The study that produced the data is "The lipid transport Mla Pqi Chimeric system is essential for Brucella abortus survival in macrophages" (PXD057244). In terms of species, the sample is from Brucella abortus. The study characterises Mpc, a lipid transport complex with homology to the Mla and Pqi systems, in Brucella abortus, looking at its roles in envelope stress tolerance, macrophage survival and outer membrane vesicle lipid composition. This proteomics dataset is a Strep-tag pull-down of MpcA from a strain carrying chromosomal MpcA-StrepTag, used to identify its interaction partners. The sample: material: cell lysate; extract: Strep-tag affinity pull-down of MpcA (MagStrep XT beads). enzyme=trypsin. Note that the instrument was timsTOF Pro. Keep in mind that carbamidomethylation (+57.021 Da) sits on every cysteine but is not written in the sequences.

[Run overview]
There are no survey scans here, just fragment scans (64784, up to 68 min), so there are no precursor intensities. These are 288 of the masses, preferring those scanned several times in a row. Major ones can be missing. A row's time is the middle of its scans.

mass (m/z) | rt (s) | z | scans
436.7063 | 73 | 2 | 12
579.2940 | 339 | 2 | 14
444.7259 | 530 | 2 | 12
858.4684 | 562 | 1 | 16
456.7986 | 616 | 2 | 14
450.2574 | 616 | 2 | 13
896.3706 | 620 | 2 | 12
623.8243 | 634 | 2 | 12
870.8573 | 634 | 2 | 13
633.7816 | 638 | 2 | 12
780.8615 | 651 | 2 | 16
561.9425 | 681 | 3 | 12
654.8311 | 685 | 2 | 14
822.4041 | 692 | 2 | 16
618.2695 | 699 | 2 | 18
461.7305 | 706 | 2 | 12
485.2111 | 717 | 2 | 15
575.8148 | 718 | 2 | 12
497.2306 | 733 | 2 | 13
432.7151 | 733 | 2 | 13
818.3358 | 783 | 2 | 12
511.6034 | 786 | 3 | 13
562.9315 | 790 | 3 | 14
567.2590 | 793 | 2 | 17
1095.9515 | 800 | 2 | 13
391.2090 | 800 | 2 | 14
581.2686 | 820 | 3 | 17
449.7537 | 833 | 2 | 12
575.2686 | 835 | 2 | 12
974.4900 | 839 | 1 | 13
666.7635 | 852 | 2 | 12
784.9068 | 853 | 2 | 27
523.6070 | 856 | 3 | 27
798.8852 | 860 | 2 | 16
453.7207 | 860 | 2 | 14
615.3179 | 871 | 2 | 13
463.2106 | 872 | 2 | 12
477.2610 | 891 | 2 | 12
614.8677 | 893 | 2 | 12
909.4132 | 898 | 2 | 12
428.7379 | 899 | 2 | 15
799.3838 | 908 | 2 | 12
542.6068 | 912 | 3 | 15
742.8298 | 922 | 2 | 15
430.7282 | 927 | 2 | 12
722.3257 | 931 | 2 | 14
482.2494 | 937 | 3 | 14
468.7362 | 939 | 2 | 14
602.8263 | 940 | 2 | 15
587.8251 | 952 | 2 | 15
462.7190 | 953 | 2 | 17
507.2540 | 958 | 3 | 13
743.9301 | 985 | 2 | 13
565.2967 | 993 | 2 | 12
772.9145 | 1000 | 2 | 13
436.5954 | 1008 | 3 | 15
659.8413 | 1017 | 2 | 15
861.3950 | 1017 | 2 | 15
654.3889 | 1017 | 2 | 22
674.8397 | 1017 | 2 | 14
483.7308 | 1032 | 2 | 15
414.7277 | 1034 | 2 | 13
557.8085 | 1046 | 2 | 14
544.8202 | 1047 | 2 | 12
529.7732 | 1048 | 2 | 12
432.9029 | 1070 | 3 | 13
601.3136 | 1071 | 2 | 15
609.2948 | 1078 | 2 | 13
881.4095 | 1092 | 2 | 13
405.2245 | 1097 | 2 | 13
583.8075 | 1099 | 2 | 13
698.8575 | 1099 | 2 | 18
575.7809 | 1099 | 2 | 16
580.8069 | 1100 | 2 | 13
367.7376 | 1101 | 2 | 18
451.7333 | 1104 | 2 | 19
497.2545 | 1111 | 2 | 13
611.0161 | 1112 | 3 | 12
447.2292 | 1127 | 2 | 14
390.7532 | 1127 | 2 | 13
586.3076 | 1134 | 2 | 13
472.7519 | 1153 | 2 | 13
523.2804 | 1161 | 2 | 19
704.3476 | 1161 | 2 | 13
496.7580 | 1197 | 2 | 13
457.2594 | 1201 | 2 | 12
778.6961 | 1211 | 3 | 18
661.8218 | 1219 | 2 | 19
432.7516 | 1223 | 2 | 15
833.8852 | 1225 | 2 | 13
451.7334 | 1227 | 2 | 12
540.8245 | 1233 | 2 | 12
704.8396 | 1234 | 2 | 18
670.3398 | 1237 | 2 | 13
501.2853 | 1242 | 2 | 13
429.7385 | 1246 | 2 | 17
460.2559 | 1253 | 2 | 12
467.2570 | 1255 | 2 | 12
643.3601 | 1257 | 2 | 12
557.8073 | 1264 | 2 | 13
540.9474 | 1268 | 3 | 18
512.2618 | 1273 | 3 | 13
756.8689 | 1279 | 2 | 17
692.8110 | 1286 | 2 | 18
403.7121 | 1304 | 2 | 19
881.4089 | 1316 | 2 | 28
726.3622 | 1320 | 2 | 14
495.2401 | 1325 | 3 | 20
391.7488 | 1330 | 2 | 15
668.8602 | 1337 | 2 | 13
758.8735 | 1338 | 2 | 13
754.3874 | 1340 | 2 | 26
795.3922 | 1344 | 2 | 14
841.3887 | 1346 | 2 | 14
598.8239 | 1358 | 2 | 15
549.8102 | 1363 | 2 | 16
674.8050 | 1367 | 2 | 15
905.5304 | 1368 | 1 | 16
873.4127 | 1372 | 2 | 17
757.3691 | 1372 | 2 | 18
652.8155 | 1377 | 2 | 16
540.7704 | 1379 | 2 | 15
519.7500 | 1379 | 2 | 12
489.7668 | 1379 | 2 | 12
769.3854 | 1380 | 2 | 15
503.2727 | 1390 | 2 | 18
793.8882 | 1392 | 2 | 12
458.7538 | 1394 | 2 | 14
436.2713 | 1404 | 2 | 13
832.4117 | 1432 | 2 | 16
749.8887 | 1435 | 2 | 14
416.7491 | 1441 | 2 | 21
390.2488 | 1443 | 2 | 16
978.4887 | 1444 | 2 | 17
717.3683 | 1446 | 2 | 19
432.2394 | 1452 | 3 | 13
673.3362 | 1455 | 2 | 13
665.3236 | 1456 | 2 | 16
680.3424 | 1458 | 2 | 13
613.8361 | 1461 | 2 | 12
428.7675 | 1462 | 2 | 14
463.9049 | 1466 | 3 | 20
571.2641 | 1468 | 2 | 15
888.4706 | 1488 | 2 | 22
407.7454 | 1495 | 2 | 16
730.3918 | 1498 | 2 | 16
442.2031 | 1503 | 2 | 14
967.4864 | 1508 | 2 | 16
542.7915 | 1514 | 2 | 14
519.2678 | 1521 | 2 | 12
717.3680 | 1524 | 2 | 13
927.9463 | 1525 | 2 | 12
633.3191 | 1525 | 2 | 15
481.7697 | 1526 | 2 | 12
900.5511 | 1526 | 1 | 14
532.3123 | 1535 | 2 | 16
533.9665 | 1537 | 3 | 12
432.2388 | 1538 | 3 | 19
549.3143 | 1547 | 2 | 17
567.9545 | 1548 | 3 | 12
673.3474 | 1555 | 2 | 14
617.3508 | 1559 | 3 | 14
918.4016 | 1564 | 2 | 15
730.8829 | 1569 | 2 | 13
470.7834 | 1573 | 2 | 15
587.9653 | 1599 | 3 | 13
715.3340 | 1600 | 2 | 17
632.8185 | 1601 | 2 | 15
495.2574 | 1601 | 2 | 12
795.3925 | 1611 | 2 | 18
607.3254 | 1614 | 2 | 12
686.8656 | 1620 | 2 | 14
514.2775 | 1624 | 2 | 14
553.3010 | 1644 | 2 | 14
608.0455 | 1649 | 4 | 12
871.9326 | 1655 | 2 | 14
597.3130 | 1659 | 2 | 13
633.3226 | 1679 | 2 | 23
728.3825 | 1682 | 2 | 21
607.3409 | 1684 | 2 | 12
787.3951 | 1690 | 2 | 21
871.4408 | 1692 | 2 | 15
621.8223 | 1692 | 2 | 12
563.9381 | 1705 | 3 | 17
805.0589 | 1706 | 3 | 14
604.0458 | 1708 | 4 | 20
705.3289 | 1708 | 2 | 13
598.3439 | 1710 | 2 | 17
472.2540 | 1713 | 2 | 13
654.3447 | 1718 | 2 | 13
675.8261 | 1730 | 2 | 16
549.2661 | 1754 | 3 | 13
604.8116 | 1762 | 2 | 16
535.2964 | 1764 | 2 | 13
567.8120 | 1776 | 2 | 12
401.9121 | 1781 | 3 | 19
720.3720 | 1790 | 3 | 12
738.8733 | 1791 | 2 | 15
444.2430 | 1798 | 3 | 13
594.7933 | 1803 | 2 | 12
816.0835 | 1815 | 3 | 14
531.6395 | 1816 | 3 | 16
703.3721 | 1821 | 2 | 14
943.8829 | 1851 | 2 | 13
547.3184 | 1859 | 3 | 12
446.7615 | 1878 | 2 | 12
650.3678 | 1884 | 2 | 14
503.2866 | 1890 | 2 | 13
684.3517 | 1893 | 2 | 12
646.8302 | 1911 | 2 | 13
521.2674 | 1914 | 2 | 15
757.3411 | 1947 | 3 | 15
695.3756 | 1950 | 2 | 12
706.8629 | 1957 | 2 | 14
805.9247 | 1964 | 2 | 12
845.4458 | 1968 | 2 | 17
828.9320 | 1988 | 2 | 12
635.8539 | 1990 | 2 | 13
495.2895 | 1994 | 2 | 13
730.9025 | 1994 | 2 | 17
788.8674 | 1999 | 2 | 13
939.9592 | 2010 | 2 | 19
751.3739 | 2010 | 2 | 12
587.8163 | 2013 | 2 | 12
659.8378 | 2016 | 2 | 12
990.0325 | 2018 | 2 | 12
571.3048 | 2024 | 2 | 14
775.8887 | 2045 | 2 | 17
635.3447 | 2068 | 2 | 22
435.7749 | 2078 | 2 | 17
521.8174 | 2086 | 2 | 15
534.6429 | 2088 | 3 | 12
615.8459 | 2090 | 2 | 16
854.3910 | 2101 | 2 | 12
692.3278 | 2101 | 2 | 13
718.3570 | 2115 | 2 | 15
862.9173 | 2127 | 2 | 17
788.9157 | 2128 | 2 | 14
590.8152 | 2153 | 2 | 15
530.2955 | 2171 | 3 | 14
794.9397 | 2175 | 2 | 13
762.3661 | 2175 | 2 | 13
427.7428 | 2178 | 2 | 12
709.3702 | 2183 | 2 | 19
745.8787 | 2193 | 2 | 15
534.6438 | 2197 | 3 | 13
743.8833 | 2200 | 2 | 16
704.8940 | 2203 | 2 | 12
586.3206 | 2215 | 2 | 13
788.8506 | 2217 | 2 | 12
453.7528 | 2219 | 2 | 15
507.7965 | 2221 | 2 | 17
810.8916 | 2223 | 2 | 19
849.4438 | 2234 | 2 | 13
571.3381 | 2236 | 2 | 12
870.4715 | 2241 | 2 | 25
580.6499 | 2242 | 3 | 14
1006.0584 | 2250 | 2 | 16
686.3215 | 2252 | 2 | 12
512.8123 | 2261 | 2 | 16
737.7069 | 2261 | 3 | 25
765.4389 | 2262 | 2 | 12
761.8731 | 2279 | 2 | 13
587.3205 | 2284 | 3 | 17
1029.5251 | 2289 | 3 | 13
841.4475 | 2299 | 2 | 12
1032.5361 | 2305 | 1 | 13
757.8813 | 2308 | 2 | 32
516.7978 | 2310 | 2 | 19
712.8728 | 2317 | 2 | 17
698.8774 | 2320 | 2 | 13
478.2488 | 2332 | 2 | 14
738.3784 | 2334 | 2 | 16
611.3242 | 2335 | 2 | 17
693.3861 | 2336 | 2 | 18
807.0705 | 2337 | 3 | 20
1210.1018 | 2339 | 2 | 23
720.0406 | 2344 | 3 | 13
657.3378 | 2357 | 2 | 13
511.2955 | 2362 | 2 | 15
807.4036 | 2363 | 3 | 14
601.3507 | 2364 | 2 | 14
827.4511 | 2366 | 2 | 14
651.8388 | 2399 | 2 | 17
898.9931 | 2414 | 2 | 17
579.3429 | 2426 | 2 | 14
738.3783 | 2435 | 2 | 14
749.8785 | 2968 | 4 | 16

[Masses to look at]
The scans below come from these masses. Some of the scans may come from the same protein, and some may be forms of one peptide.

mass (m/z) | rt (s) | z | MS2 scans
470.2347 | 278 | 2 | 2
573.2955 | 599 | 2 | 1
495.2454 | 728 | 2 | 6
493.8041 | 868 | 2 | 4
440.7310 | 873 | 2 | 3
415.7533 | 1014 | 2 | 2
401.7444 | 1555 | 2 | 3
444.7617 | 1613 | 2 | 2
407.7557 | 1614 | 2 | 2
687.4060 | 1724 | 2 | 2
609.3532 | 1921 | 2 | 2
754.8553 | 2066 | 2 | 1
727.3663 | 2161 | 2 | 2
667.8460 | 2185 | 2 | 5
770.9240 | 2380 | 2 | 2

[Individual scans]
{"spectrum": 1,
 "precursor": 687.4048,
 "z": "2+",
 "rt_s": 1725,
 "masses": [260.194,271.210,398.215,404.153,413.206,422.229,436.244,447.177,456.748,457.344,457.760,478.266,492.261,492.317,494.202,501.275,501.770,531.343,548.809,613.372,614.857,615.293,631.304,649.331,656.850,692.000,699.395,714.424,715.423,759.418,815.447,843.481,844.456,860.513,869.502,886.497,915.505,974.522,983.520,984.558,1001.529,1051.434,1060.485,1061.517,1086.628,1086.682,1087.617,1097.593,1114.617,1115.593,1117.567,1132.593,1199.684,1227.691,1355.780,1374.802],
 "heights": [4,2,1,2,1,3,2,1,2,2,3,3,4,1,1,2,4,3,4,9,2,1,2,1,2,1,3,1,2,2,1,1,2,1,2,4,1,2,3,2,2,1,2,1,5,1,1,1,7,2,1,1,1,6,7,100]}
Interpreted peaks: y2 = 260.19; b7^2 = 422.23; b9-18^2 = 492.26; b9^2 = 501.28; y5 = 531.34; b10-18^2 = 548.81; b5 = 613.37; b6 = 714.42; y9-17 = 974.52; b9-18 = 983.52; b9 = 1001.53; b10-17 = 1097.59; b10 = 1114.62; y11-18 = 1199.68; b11 = 1227.69
Candidate peptides:
1) RILTETEASLIK - 0.99
Protein: ATP-dependent protease ATPase subunit HslU (hslU, Q57AH9)

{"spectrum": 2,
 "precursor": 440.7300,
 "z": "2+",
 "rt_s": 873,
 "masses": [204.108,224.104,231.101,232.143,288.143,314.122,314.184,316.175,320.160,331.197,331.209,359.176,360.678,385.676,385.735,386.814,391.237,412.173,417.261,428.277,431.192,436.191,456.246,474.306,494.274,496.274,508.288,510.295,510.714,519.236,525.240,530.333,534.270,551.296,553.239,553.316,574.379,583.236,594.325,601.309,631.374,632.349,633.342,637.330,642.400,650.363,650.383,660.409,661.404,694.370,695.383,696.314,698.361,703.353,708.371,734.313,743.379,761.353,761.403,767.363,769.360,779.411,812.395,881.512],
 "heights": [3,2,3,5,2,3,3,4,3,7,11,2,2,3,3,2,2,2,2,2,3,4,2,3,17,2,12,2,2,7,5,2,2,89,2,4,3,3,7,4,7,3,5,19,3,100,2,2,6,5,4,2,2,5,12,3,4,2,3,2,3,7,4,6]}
Interpreted peaks: b2 = 231.10; y2 = 232.14; y3-17 = 314.18; int(VGY) = 320.16; y3 = 331.21; y4 = 494.27; y5-17 = 534.27; y5 = 551.30; y6-17 = 633.34; y6 = 650.36; y7-18 = 761.40; y7 = 779.41
Candidate peptides:
1) TEVGYVGR - 0.99
Protein: ATP-dependent protease ATPase subunit HslU (hslU, Q57AH9)

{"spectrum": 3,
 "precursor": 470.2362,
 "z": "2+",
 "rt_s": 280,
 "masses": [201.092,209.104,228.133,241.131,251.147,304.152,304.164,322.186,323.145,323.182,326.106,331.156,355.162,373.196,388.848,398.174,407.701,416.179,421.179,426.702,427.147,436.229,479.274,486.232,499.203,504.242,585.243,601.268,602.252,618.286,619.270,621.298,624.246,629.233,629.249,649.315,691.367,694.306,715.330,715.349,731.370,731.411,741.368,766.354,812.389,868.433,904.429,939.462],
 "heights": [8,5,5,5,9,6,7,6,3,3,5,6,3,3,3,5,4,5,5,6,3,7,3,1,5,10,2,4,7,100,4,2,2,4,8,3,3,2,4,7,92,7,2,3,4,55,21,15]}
Interpreted peaks: b2 = 209.10; int(LN) = 228.13; y2 = 304.16; b3 = 322.19; y3-17 = 416.18; b4 = 436.23; y4-18 = 486.23; y4 = 504.24; y5-17 = 601.27; y5 = 618.29; y6 = 731.37; y7 = 868.43; prec = 939.46
Candidate peptides:
1) AHLNAEER - 0.99
Protein: ATP-dependent protease ATPase subunit HslU (hslU, Q57AH9)

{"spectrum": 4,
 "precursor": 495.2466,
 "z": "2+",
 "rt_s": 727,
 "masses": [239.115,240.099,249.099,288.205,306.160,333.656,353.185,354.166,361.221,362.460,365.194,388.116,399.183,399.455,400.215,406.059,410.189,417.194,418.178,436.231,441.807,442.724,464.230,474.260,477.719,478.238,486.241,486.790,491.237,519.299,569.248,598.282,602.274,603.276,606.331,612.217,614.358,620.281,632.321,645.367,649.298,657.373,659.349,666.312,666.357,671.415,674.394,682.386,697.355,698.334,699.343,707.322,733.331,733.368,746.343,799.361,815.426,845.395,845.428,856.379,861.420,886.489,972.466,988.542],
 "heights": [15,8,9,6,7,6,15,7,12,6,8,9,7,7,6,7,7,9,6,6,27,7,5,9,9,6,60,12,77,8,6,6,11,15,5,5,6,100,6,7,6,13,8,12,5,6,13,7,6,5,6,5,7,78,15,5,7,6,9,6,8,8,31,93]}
Interpreted peaks: b2-18 = 239.12; b2-17 = 240.10; y2 = 306.16; b3-17 = 353.19; y3-17 = 417.19; prec-18^2 = 486.24; y4 = 491.24; y5-18 = 602.27; y5 = 620.28; b6-18 = 666.31; y6 = 733.37; y7 = 861.42
Candidate peptides:
1) QQLEGQMR - 0.99
Protein: ATP-dependent protease ATPase subunit HslU (hslU, Q57AH9)

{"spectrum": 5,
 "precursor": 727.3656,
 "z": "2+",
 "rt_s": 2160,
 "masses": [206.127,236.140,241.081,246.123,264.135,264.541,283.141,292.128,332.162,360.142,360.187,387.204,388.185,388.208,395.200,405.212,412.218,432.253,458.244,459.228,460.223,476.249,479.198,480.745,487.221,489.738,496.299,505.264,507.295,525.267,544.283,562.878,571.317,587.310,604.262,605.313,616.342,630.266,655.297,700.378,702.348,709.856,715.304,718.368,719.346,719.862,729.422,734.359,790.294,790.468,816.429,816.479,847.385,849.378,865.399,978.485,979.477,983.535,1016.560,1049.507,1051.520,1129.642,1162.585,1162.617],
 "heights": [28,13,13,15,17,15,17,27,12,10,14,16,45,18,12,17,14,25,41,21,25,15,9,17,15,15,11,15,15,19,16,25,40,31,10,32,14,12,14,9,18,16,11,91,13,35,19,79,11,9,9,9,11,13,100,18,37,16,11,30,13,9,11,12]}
Interpreted peaks: a2 = 264.14; b2 = 292.13; int(ETE) = 360.14; b3-18 = 387.20; b3-17 = 388.19; b3 = 405.21; b4-18 = 458.24; b4-17 = 459.23; b4 = 476.25; y8-18^2 = 480.75; y8^2 = 489.74; y9^2 = 525.27; b5-18 = 571.32; y5-18 = 587.31; y5 = 605.31; prec-18^2 = 718.37; y6 = 734.36; y7-18 = 847.39; y7 = 865.40; y8 = 978.49; y9 = 1049.51; y10 = 1162.62
Candidate peptides:
1) QYIALMETEEVK - 0.99
Protein: ATP-dependent protease ATPase subunit HslU (hslU, Q57AH9)

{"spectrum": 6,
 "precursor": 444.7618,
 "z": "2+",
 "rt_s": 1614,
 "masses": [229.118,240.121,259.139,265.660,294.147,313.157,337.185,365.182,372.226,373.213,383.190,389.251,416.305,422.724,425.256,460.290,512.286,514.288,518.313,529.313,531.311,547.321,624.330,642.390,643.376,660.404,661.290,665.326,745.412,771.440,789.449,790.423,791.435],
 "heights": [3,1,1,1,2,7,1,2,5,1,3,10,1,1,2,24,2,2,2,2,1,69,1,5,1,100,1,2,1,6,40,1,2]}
Interpreted peaks: b2 = 229.12; y2-17 = 259.14; y3-17 = 372.23; y3 = 389.25; y4 = 460.29; y5-18 = 529.31; y5 = 547.32; y6-18 = 642.39; y6-17 = 643.38; y6 = 660.40; y7-18 = 771.44; y7 = 789.45
Candidate peptides:
1) VELSALTR - 0.99
Protein: ATP-dependent protease ATPase subunit HslU (hslU, Q57AH9)

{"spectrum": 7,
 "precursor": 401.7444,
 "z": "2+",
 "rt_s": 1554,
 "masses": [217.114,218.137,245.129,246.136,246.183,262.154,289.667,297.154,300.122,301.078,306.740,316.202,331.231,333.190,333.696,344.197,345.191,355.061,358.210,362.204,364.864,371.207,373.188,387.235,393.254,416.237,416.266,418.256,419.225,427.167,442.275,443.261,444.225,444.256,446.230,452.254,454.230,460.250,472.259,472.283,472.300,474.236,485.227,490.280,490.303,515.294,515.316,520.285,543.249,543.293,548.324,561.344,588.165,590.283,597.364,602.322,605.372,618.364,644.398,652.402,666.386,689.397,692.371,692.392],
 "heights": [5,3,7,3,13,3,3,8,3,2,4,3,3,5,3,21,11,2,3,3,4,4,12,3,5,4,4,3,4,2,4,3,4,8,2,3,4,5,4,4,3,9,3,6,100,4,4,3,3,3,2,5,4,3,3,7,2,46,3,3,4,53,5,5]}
Interpreted peaks: int(PF) = 245.13; y2 = 246.18; int(PFV) = 344.20; int(GAPF) = 373.19; y3 = 393.25; y4 = 490.30; y5 = 561.34; y6 = 618.36; y7 = 689.40
Candidate peptides:
1) LAGAPFVK - 0.99
Protein: ATP-dependent protease ATPase subunit HslU (hslU, Q57AH9)

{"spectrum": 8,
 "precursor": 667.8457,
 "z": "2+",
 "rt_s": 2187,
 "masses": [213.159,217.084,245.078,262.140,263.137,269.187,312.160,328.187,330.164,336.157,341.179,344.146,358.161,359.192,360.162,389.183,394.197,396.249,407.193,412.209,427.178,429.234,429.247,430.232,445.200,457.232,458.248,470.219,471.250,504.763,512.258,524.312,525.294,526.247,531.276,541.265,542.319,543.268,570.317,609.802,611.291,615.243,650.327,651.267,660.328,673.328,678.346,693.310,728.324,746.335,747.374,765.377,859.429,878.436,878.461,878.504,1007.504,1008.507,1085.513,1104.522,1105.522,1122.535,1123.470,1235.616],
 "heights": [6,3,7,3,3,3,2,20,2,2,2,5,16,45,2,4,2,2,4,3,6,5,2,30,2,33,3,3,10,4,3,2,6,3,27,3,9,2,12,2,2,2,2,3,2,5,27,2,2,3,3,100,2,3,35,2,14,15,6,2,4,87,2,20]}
Interpreted peaks: b2 = 213.16; int(DE-28) = 217.08; int(DE) = 245.08; y2 = 262.14; b3 = 328.19; int(EIS) = 330.16; int(SFT) = 336.16; y3-18 = 341.18; int(LDE) = 358.16; y3 = 359.19; int(SFTA) = 407.19; a4 = 429.23; y4 = 430.23; b4 = 457.23; y5 = 531.28; a5 = 542.32; b5 = 570.32; y11-17^2 = 609.80; y6 = 678.35; y7-18 = 747.37; y7 = 765.38; y8 = 878.46; y9 = 1007.50; y9+i = 1008.51; y10-18 = 1104.52; y10 = 1122.54; y11 = 1235.62
Candidate peptides:
1) VLDEISFTAPDK - 0.99
Protein: ATP-dependent protease ATPase subunit HslU (hslU, Q57AH9)

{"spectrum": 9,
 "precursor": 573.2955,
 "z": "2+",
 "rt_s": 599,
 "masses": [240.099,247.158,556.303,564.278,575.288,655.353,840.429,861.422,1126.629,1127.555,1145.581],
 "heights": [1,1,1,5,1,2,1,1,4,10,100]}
Interpreted peaks: b5 = 655.35; b7 = 840.43; y7 = 861.42; prec = 1145.58
Candidate peptides:
1) RQQLEGQMR - 0.90
Protein: ATP-dependent protease ATPase subunit HslU (hslU, Q57AH9)

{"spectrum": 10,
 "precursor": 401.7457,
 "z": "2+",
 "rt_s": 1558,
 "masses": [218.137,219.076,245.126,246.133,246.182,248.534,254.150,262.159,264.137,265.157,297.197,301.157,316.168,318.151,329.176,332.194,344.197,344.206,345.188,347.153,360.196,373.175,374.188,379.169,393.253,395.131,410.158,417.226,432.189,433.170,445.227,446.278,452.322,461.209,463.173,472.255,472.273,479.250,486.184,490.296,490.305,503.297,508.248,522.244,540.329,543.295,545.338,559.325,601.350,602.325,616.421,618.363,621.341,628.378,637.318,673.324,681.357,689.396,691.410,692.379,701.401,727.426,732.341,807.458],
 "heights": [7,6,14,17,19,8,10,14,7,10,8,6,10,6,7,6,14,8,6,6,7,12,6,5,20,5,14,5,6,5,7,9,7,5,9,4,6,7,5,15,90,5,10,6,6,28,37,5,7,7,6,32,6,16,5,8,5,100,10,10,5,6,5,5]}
The same precursor as scan 7 and at about the same time. Shared peaks include that scan's y2, y3, y4, y6 and y7.
Interpreted peaks: y2 = 246.18; int(APF) = 316.17; int(PFV) = 344.20; y3 = 393.25; y4 = 490.31; y6 = 618.36; y7 = 689.40
Candidate peptides:
1) LAGAPFVK - 0.95
Protein: ATP-dependent protease ATPase subunit HslU (hslU, Q57AH9)

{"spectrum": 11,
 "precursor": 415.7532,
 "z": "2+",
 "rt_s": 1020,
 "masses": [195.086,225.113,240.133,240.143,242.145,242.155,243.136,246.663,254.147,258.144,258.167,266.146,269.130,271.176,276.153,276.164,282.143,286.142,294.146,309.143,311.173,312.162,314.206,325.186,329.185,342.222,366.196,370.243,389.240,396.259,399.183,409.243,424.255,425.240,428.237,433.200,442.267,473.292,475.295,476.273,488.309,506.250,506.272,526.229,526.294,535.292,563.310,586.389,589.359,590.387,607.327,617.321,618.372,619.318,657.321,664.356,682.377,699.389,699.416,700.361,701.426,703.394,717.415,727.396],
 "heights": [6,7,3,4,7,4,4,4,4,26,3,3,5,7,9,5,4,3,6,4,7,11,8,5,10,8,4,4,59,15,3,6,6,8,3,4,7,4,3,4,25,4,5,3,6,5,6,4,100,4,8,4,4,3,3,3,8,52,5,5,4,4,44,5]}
Interpreted peaks: int(IE) = 243.14; y2-18 = 258.14; y2 = 276.15; int(QTV-18) = 311.17; int(TVI) = 314.21; b3-18 = 325.19; int(QTV) = 329.19; y3 = 389.24; b4-18 = 424.26; b4-17 = 425.24; b4 = 442.27; y4 = 488.31; y5 = 589.36; y6 = 717.42
Candidate peptides:
1) LQTVIEK - 0.99
Protein: ATP-dependent protease ATPase subunit HslU (hslU, Q57AH9)

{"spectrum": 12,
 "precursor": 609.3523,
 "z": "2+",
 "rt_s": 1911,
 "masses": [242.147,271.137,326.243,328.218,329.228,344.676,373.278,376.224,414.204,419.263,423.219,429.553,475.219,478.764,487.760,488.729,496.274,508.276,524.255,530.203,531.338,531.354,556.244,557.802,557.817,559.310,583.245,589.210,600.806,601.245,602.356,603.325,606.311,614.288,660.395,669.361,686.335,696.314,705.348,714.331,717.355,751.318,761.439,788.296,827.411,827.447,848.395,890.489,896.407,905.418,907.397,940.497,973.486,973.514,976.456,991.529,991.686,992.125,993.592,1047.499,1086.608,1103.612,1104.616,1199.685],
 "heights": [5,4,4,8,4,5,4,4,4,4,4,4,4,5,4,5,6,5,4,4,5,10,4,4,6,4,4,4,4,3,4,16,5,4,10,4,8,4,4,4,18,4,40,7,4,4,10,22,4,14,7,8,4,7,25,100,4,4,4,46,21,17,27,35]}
Interpreted peaks: b3 = 328.22; y3 = 373.28; y9-17^2 = 487.76; y9^2 = 496.27; y5 = 531.35; y6 = 660.40; y7 = 761.44; b8-18 = 827.41; y8 = 890.49; b9-18 = 940.50; y9-18 = 973.51; y9 = 991.53; y10-18 = 1086.61; y10 = 1104.62
Candidate peptides:
1) ILTETEASLIK - 0.99
Protein: ATP-dependent protease ATPase subunit HslU (hslU, Q57AH9)

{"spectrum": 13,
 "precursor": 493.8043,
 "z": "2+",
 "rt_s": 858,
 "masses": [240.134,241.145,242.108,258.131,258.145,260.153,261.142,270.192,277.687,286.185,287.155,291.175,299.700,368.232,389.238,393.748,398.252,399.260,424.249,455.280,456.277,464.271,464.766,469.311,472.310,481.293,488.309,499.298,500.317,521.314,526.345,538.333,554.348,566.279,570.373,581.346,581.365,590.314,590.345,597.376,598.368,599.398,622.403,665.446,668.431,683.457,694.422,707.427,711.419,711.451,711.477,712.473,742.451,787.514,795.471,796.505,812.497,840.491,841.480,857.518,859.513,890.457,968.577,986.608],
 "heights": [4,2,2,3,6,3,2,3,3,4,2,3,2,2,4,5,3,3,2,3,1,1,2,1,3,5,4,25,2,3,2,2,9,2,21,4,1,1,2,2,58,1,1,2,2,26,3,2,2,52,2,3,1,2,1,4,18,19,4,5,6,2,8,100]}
Relative to scan 11, the neutral mass is about 156.10 Da heavier. The peaks in common include that scan's y3 and y4. Moved by the same mass: that scan's b4 to 598.37 (b5 here).
Interpreted peaks: b4-18^2 = 241.15; y2-18 = 258.15; b2 = 270.19; b5-17^2 = 291.18; y3 = 389.24; b3 = 398.25; b4-18 = 481.29; y4 = 488.31; b4 = 499.30; a5 = 570.37; b5-17 = 581.35; b5 = 598.37; a6 = 683.46; b6-17 = 694.42; b6 = 711.45; a7 = 812.50; b7 = 840.49
Candidate peptides:
1) RLQTVIEK - 0.99
Protein: ATP-dependent protease ATPase subunit HslU (hslU, Q57AH9)

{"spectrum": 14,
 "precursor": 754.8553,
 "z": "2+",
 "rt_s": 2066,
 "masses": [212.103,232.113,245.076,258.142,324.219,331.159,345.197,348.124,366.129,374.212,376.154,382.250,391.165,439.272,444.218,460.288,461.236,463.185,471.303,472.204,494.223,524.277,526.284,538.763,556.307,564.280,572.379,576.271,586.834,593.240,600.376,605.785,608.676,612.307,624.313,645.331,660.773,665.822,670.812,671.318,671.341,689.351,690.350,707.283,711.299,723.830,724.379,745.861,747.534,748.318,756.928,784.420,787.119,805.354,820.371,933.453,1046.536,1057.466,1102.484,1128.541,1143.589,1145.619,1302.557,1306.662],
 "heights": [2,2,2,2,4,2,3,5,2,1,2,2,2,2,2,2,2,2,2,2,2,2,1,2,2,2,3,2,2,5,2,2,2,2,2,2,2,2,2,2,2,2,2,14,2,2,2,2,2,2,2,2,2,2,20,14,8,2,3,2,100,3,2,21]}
Interpreted peaks: int(DE) = 245.08; y3-18 = 331.16; b3-18 = 348.12; b3 = 366.13; int(SYPI) = 461.24; b4 = 463.19; int(INDE) = 472.20; b5 = 576.27; y5 = 593.24; b6-18 = 671.34; b6 = 689.35; y6 = 707.28; prec-18^2 = 745.86; b7-18 = 784.42; y7 = 820.37; y8 = 933.45; y9 = 1046.54; y10 = 1143.59; y11 = 1306.66
Candidate peptides:
1) DSYPILINDESDK - 0.90
Protein: ATP-dependent protease ATPase subunit HslU (hslU, Q57AH9)

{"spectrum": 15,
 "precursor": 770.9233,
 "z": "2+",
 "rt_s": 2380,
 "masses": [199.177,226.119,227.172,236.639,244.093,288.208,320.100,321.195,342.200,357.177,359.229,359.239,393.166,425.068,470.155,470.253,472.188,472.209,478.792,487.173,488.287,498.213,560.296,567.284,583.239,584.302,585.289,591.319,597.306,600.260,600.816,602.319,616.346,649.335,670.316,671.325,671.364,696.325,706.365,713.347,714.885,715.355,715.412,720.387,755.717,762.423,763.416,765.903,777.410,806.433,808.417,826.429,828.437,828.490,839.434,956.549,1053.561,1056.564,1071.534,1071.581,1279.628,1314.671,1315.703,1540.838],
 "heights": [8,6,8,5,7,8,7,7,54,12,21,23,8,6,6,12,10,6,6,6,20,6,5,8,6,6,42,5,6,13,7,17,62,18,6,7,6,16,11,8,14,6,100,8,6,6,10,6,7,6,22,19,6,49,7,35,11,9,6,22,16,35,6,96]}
Interpreted peaks: a2 = 199.18; b2 = 227.17; int(DQ) = 244.09; y2 = 288.21; b3 = 342.20; int(LDQ) = 357.18; y3 = 359.24; b4 = 470.25; y4 = 488.29; b5-18 = 567.28; b5 = 585.29; y10-18^2 = 591.32; y5 = 616.35; y11-17^2 = 649.34; b6-17 = 696.33; b6 = 713.35; y6 = 715.41; b7-18 = 808.42; b7 = 826.43; y7 = 828.49; y8 = 956.55; b9 = 1053.56; y9 = 1071.58; y11 = 1314.67; prec = 1540.84
Candidate peptides:
1) LLDQDQIVQEALR - 0.99
Protein: ATP-dependent protease ATPase subunit HslU (hslU, Q57AH9)

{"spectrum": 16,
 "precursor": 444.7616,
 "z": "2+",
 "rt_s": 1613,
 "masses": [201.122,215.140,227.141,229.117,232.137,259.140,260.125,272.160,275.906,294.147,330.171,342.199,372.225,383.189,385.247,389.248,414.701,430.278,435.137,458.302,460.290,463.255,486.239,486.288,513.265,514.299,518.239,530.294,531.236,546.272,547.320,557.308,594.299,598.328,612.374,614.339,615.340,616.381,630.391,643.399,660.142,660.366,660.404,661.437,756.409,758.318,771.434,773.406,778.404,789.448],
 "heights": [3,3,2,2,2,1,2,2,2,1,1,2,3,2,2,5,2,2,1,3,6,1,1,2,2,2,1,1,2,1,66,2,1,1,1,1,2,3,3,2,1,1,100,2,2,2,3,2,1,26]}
The same precursor as scan 6 and at about the same time. Recurring here: that scan's b2, y3, y4, y5, y6 and y7.
Interpreted peaks: a2 = 201.12; int(LT) = 215.14; b2 = 229.12; y2-17 = 259.14; int(LSA) = 272.16; b3 = 342.20; y3-17 = 372.23; int(LSAL) = 385.25; y3 = 389.25; y4 = 460.29; y5-17 = 530.29; y5 = 547.32; y6 = 660.40; y7-18 = 771.43; y7 = 789.45
Candidate peptides:
1) VELSALTR - 0.99
Protein: ATP-dependent protease ATPase subunit HslU (hslU, Q57AH9)

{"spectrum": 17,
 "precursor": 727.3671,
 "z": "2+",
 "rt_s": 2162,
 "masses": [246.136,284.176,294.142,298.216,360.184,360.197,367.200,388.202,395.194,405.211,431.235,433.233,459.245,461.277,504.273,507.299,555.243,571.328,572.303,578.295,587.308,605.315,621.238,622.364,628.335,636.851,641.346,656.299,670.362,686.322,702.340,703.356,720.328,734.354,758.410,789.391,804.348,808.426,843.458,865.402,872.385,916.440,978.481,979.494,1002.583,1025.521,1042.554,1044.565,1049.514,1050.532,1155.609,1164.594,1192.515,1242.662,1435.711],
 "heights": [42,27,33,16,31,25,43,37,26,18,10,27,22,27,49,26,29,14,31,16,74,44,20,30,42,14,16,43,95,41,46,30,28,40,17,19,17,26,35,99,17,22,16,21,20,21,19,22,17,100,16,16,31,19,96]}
The same precursor as scan 5 and at about the same time. Shared peaks include scan 5's b3, y5, y6, y7, y8 and y9.
Interpreted peaks: b3 = 405.21; int(YIAL) = 461.28; y4 = 504.27; b5-18 = 571.33; b5-17 = 572.30; y5-18 = 587.31; y5 = 605.32; b6-17 = 703.36; y6 = 734.35; y7 = 865.40; y8 = 978.48; y9 = 1049.51
Candidate peptides:
1) QYIALMETEEVK - 0.99
Protein: ATP-dependent protease ATPase subunit HslU (hslU, Q57AH9)

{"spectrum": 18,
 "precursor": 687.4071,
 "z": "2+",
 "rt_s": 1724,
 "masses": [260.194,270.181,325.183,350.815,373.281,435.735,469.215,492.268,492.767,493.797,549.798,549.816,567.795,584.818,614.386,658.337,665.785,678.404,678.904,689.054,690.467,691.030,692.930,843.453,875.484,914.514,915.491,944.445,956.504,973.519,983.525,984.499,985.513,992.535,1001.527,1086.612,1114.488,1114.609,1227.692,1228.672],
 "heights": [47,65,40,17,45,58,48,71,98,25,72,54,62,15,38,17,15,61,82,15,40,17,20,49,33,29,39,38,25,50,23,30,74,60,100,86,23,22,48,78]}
Same precursor as scan 1 and at about the same time. Recurring here: that scan's b9, b10, b11 and y2.
Interpreted peaks: y2 = 260.19; y3 = 373.28; b9-18^2 = 492.27; prec-18^2 = 678.40; prec-18^2+i = 678.90; b7 = 843.45; y9-18 = 973.52; b9-18 = 983.53; b9-17 = 984.50; b9 = 1001.53; y10-18 = 1086.61; b10 = 1114.61; b11 = 1227.69
Candidate peptides:
1) RILTETEASLIK - 0.90
Protein: ATP-dependent protease ATPase subunit HslU (hslU, Q57AH9)

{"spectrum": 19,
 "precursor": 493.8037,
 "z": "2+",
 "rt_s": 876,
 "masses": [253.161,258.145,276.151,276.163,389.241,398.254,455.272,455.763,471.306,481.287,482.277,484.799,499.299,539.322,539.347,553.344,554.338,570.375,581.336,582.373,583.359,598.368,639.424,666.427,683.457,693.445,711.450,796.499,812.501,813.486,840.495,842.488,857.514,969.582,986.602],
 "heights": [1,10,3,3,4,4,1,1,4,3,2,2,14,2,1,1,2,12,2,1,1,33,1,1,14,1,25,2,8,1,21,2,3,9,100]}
Same precursor as scan 13 and at about the same time. Shared peaks include scan 13's b3, b4, b5, b6, b7 and y3.
Interpreted peaks: b2-17 = 253.16; y2-18 = 258.15; y2 = 276.15; y3 = 389.24; b3 = 398.25; a4 = 471.31; b4-18 = 481.29; b4-17 = 482.28; prec-18^2 = 484.80; b4 = 499.30; a5 = 570.38; b5-17 = 581.34; b5 = 598.37; a6 = 683.46; b6-18 = 693.45; b6 = 711.45; y7-18 = 812.50; y7-17 = 813.49; b7 = 840.50; prec = 986.60
Candidate peptides:
1) RLQTVIEK - 0.99
Protein: ATP-dependent protease ATPase subunit HslU (hslU, Q57AH9)

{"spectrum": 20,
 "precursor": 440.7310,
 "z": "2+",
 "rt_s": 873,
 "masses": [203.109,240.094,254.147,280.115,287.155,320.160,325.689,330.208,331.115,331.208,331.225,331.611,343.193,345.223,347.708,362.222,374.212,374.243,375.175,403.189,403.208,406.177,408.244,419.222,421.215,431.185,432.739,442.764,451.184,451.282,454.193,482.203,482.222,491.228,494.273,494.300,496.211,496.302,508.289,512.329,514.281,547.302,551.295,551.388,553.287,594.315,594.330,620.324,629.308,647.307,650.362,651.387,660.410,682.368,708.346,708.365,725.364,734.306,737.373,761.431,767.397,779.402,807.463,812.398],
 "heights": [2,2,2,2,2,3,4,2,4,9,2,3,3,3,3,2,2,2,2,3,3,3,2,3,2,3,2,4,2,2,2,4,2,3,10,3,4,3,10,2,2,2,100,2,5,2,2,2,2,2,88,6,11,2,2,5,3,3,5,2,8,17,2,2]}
The same precursor as scan 2 and at about the same time. Shared peaks include that scan's y3, y4, y5, y6 and y7.
Interpreted peaks: int(VGY) = 320.16; y6^2 = 325.69; y3 = 331.21; y4 = 494.27; y5 = 551.30; y6 = 650.36; y7 = 779.40
Candidate peptides:
1) TEVGYVGR - 0.99
Protein: ATP-dependent protease ATPase subunit HslU (hslU, Q57AH9)

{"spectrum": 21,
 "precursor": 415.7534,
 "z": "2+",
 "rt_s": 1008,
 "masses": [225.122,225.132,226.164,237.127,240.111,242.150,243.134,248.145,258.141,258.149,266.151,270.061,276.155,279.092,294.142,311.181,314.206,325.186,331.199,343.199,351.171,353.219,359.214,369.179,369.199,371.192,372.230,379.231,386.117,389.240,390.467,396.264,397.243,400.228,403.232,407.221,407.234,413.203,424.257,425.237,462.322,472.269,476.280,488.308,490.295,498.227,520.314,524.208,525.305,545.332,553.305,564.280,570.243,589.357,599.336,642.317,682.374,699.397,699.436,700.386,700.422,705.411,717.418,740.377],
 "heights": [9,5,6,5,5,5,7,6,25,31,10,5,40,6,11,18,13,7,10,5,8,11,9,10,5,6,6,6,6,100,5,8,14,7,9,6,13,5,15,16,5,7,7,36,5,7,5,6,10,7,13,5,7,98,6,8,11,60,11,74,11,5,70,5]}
The same precursor as scan 11 and at about the same time. Recurring here: scan 11's y2, y3, y4, y5 and y6.
Interpreted peaks: b2-17 = 225.12; b2 = 242.15; int(IE) = 243.13; y2-18 = 258.14; y2 = 276.16; int(TVI) = 314.21; b3-18 = 325.19; b3 = 343.20; y6^2 = 359.21; y3 = 389.24; prec-17^2 = 407.23; b4-18 = 424.26; b4-17 = 425.24; y4 = 488.31; y5 = 589.36; y6-18 = 699.40; y6-17 = 700.39; y6 = 717.42
Candidate peptides:
1) LQTVIEK - 0.99
Protein: ATP-dependent protease ATPase subunit HslU (hslU, Q57AH9)

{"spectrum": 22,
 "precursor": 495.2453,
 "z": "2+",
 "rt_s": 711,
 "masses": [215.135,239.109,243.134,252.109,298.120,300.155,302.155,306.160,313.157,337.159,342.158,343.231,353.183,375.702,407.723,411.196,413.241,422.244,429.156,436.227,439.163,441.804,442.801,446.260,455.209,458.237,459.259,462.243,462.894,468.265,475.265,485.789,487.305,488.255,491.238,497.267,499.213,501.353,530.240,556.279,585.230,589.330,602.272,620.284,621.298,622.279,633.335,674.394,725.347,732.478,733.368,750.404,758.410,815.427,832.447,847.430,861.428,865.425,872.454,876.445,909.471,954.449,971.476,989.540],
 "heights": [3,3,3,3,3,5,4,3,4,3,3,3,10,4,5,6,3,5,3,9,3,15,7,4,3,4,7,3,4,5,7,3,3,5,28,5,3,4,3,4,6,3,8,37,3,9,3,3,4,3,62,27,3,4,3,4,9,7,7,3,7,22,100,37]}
The same precursor as scan 4 and at about the same time. Recurring here: that scan's y2, y4, y5, y6 and y7.
Interpreted peaks: int(LEG) = 300.16; y2 = 306.16; b3-17 = 353.18; y4 = 491.24; b5 = 556.28; y5-18 = 602.27; y5 = 620.28; y6 = 733.37; y7 = 861.43
Candidate peptides:
1) QQLEGQMR - 0.99
Protein: ATP-dependent protease ATPase subunit HslU (hslU, Q57AH9)

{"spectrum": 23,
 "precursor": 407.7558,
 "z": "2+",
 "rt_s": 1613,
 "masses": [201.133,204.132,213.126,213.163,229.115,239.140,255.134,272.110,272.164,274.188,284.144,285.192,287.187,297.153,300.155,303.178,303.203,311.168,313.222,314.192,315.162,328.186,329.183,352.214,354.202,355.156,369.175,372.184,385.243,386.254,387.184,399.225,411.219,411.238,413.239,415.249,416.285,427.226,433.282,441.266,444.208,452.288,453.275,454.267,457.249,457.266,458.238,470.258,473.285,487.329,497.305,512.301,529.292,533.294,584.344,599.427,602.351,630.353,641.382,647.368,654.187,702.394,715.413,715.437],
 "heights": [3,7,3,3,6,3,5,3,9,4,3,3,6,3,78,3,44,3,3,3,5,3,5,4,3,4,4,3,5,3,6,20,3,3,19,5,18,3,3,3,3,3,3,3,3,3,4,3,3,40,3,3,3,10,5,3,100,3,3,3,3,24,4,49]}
Interpreted peaks: y2 = 204.13; b2 = 213.16; y3-18 = 285.19; int(LDA) = 300.16; y3 = 303.20; b3 = 328.19; b4 = 399.23; int(LDAL) = 413.24; y4 = 416.29; y5 = 487.33; b5 = 512.30; y6-18 = 584.34; y6 = 602.35; y7 = 715.44
Candidate peptides:
1) VLDALVGK - 0.99
Protein: ATP-dependent protease ATPase subunit HslU (hslU, Q57AH9)

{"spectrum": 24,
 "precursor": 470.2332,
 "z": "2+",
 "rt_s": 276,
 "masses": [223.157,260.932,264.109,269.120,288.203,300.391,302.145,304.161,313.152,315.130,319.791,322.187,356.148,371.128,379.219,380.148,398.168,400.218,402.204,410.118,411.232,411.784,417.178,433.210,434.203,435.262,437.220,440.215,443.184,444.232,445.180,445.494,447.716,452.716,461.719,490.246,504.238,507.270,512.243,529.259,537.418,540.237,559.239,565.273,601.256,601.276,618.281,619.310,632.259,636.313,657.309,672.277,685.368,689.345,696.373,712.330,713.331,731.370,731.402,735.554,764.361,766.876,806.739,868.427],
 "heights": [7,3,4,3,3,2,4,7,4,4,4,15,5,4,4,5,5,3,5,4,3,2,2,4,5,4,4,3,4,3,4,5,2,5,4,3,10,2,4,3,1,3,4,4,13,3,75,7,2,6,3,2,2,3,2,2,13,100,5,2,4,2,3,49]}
The same precursor as scan 3 and at about the same time. Recurring here: that scan's b3, y2, y4, y5, y6 and y7.
Interpreted peaks: y2 = 304.16; int(NAE) = 315.13; b3 = 322.19; y3 = 433.21; prec-17^2 = 461.72; b5-17 = 490.25; y4 = 504.24; b5 = 507.27; y5-17 = 601.26; y5 = 618.28; b6 = 636.31; y6 = 731.37; y7 = 868.43
Candidate peptides:
1) AHLNAEER - 0.90
Protein: ATP-dependent protease ATPase subunit HslU (hslU, Q57AH9)

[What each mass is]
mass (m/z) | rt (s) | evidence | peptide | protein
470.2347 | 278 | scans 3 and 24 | AHLNAEER | hslU
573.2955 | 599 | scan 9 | RQQLEGQMR | hslU
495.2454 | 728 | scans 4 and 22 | QQLEGQMR | hslU
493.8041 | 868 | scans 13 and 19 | RLQTVIEK | hslU
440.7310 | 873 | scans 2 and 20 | TEVGYVGR | hslU
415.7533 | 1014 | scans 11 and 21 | LQTVIEK | hslU
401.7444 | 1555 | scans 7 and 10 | LAGAPFVK | hslU
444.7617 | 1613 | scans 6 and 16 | VELSALTR | hslU
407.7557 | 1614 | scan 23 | VLDALVGK | hslU
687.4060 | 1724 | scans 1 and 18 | RILTETEASLIK | hslU
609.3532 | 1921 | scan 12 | ILTETEASLIK | hslU
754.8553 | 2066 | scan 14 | DSYPILINDESDK | hslU
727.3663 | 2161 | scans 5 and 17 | QYIALMETEEVK | hslU
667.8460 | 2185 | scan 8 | VLDEISFTAPDK | hslU
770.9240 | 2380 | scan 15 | LLDQDQIVQEALR | hslU

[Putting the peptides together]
- Scans 1, 2, 3, 4, 5, 6, 7, 8, 9, 10, 11, 12, 13, 14, 15, 16, 17, 18, 19, 20, 21, 22, 23 and 24: 15 peptides of ATP-dependent protease ATPase subunit HslU (hslU, Q57AH9). These scans cover residues 37-45, 73-80, 87-94, 123-138, 211-236, 321-328, 333-356 and 385-404 of its 434 residues.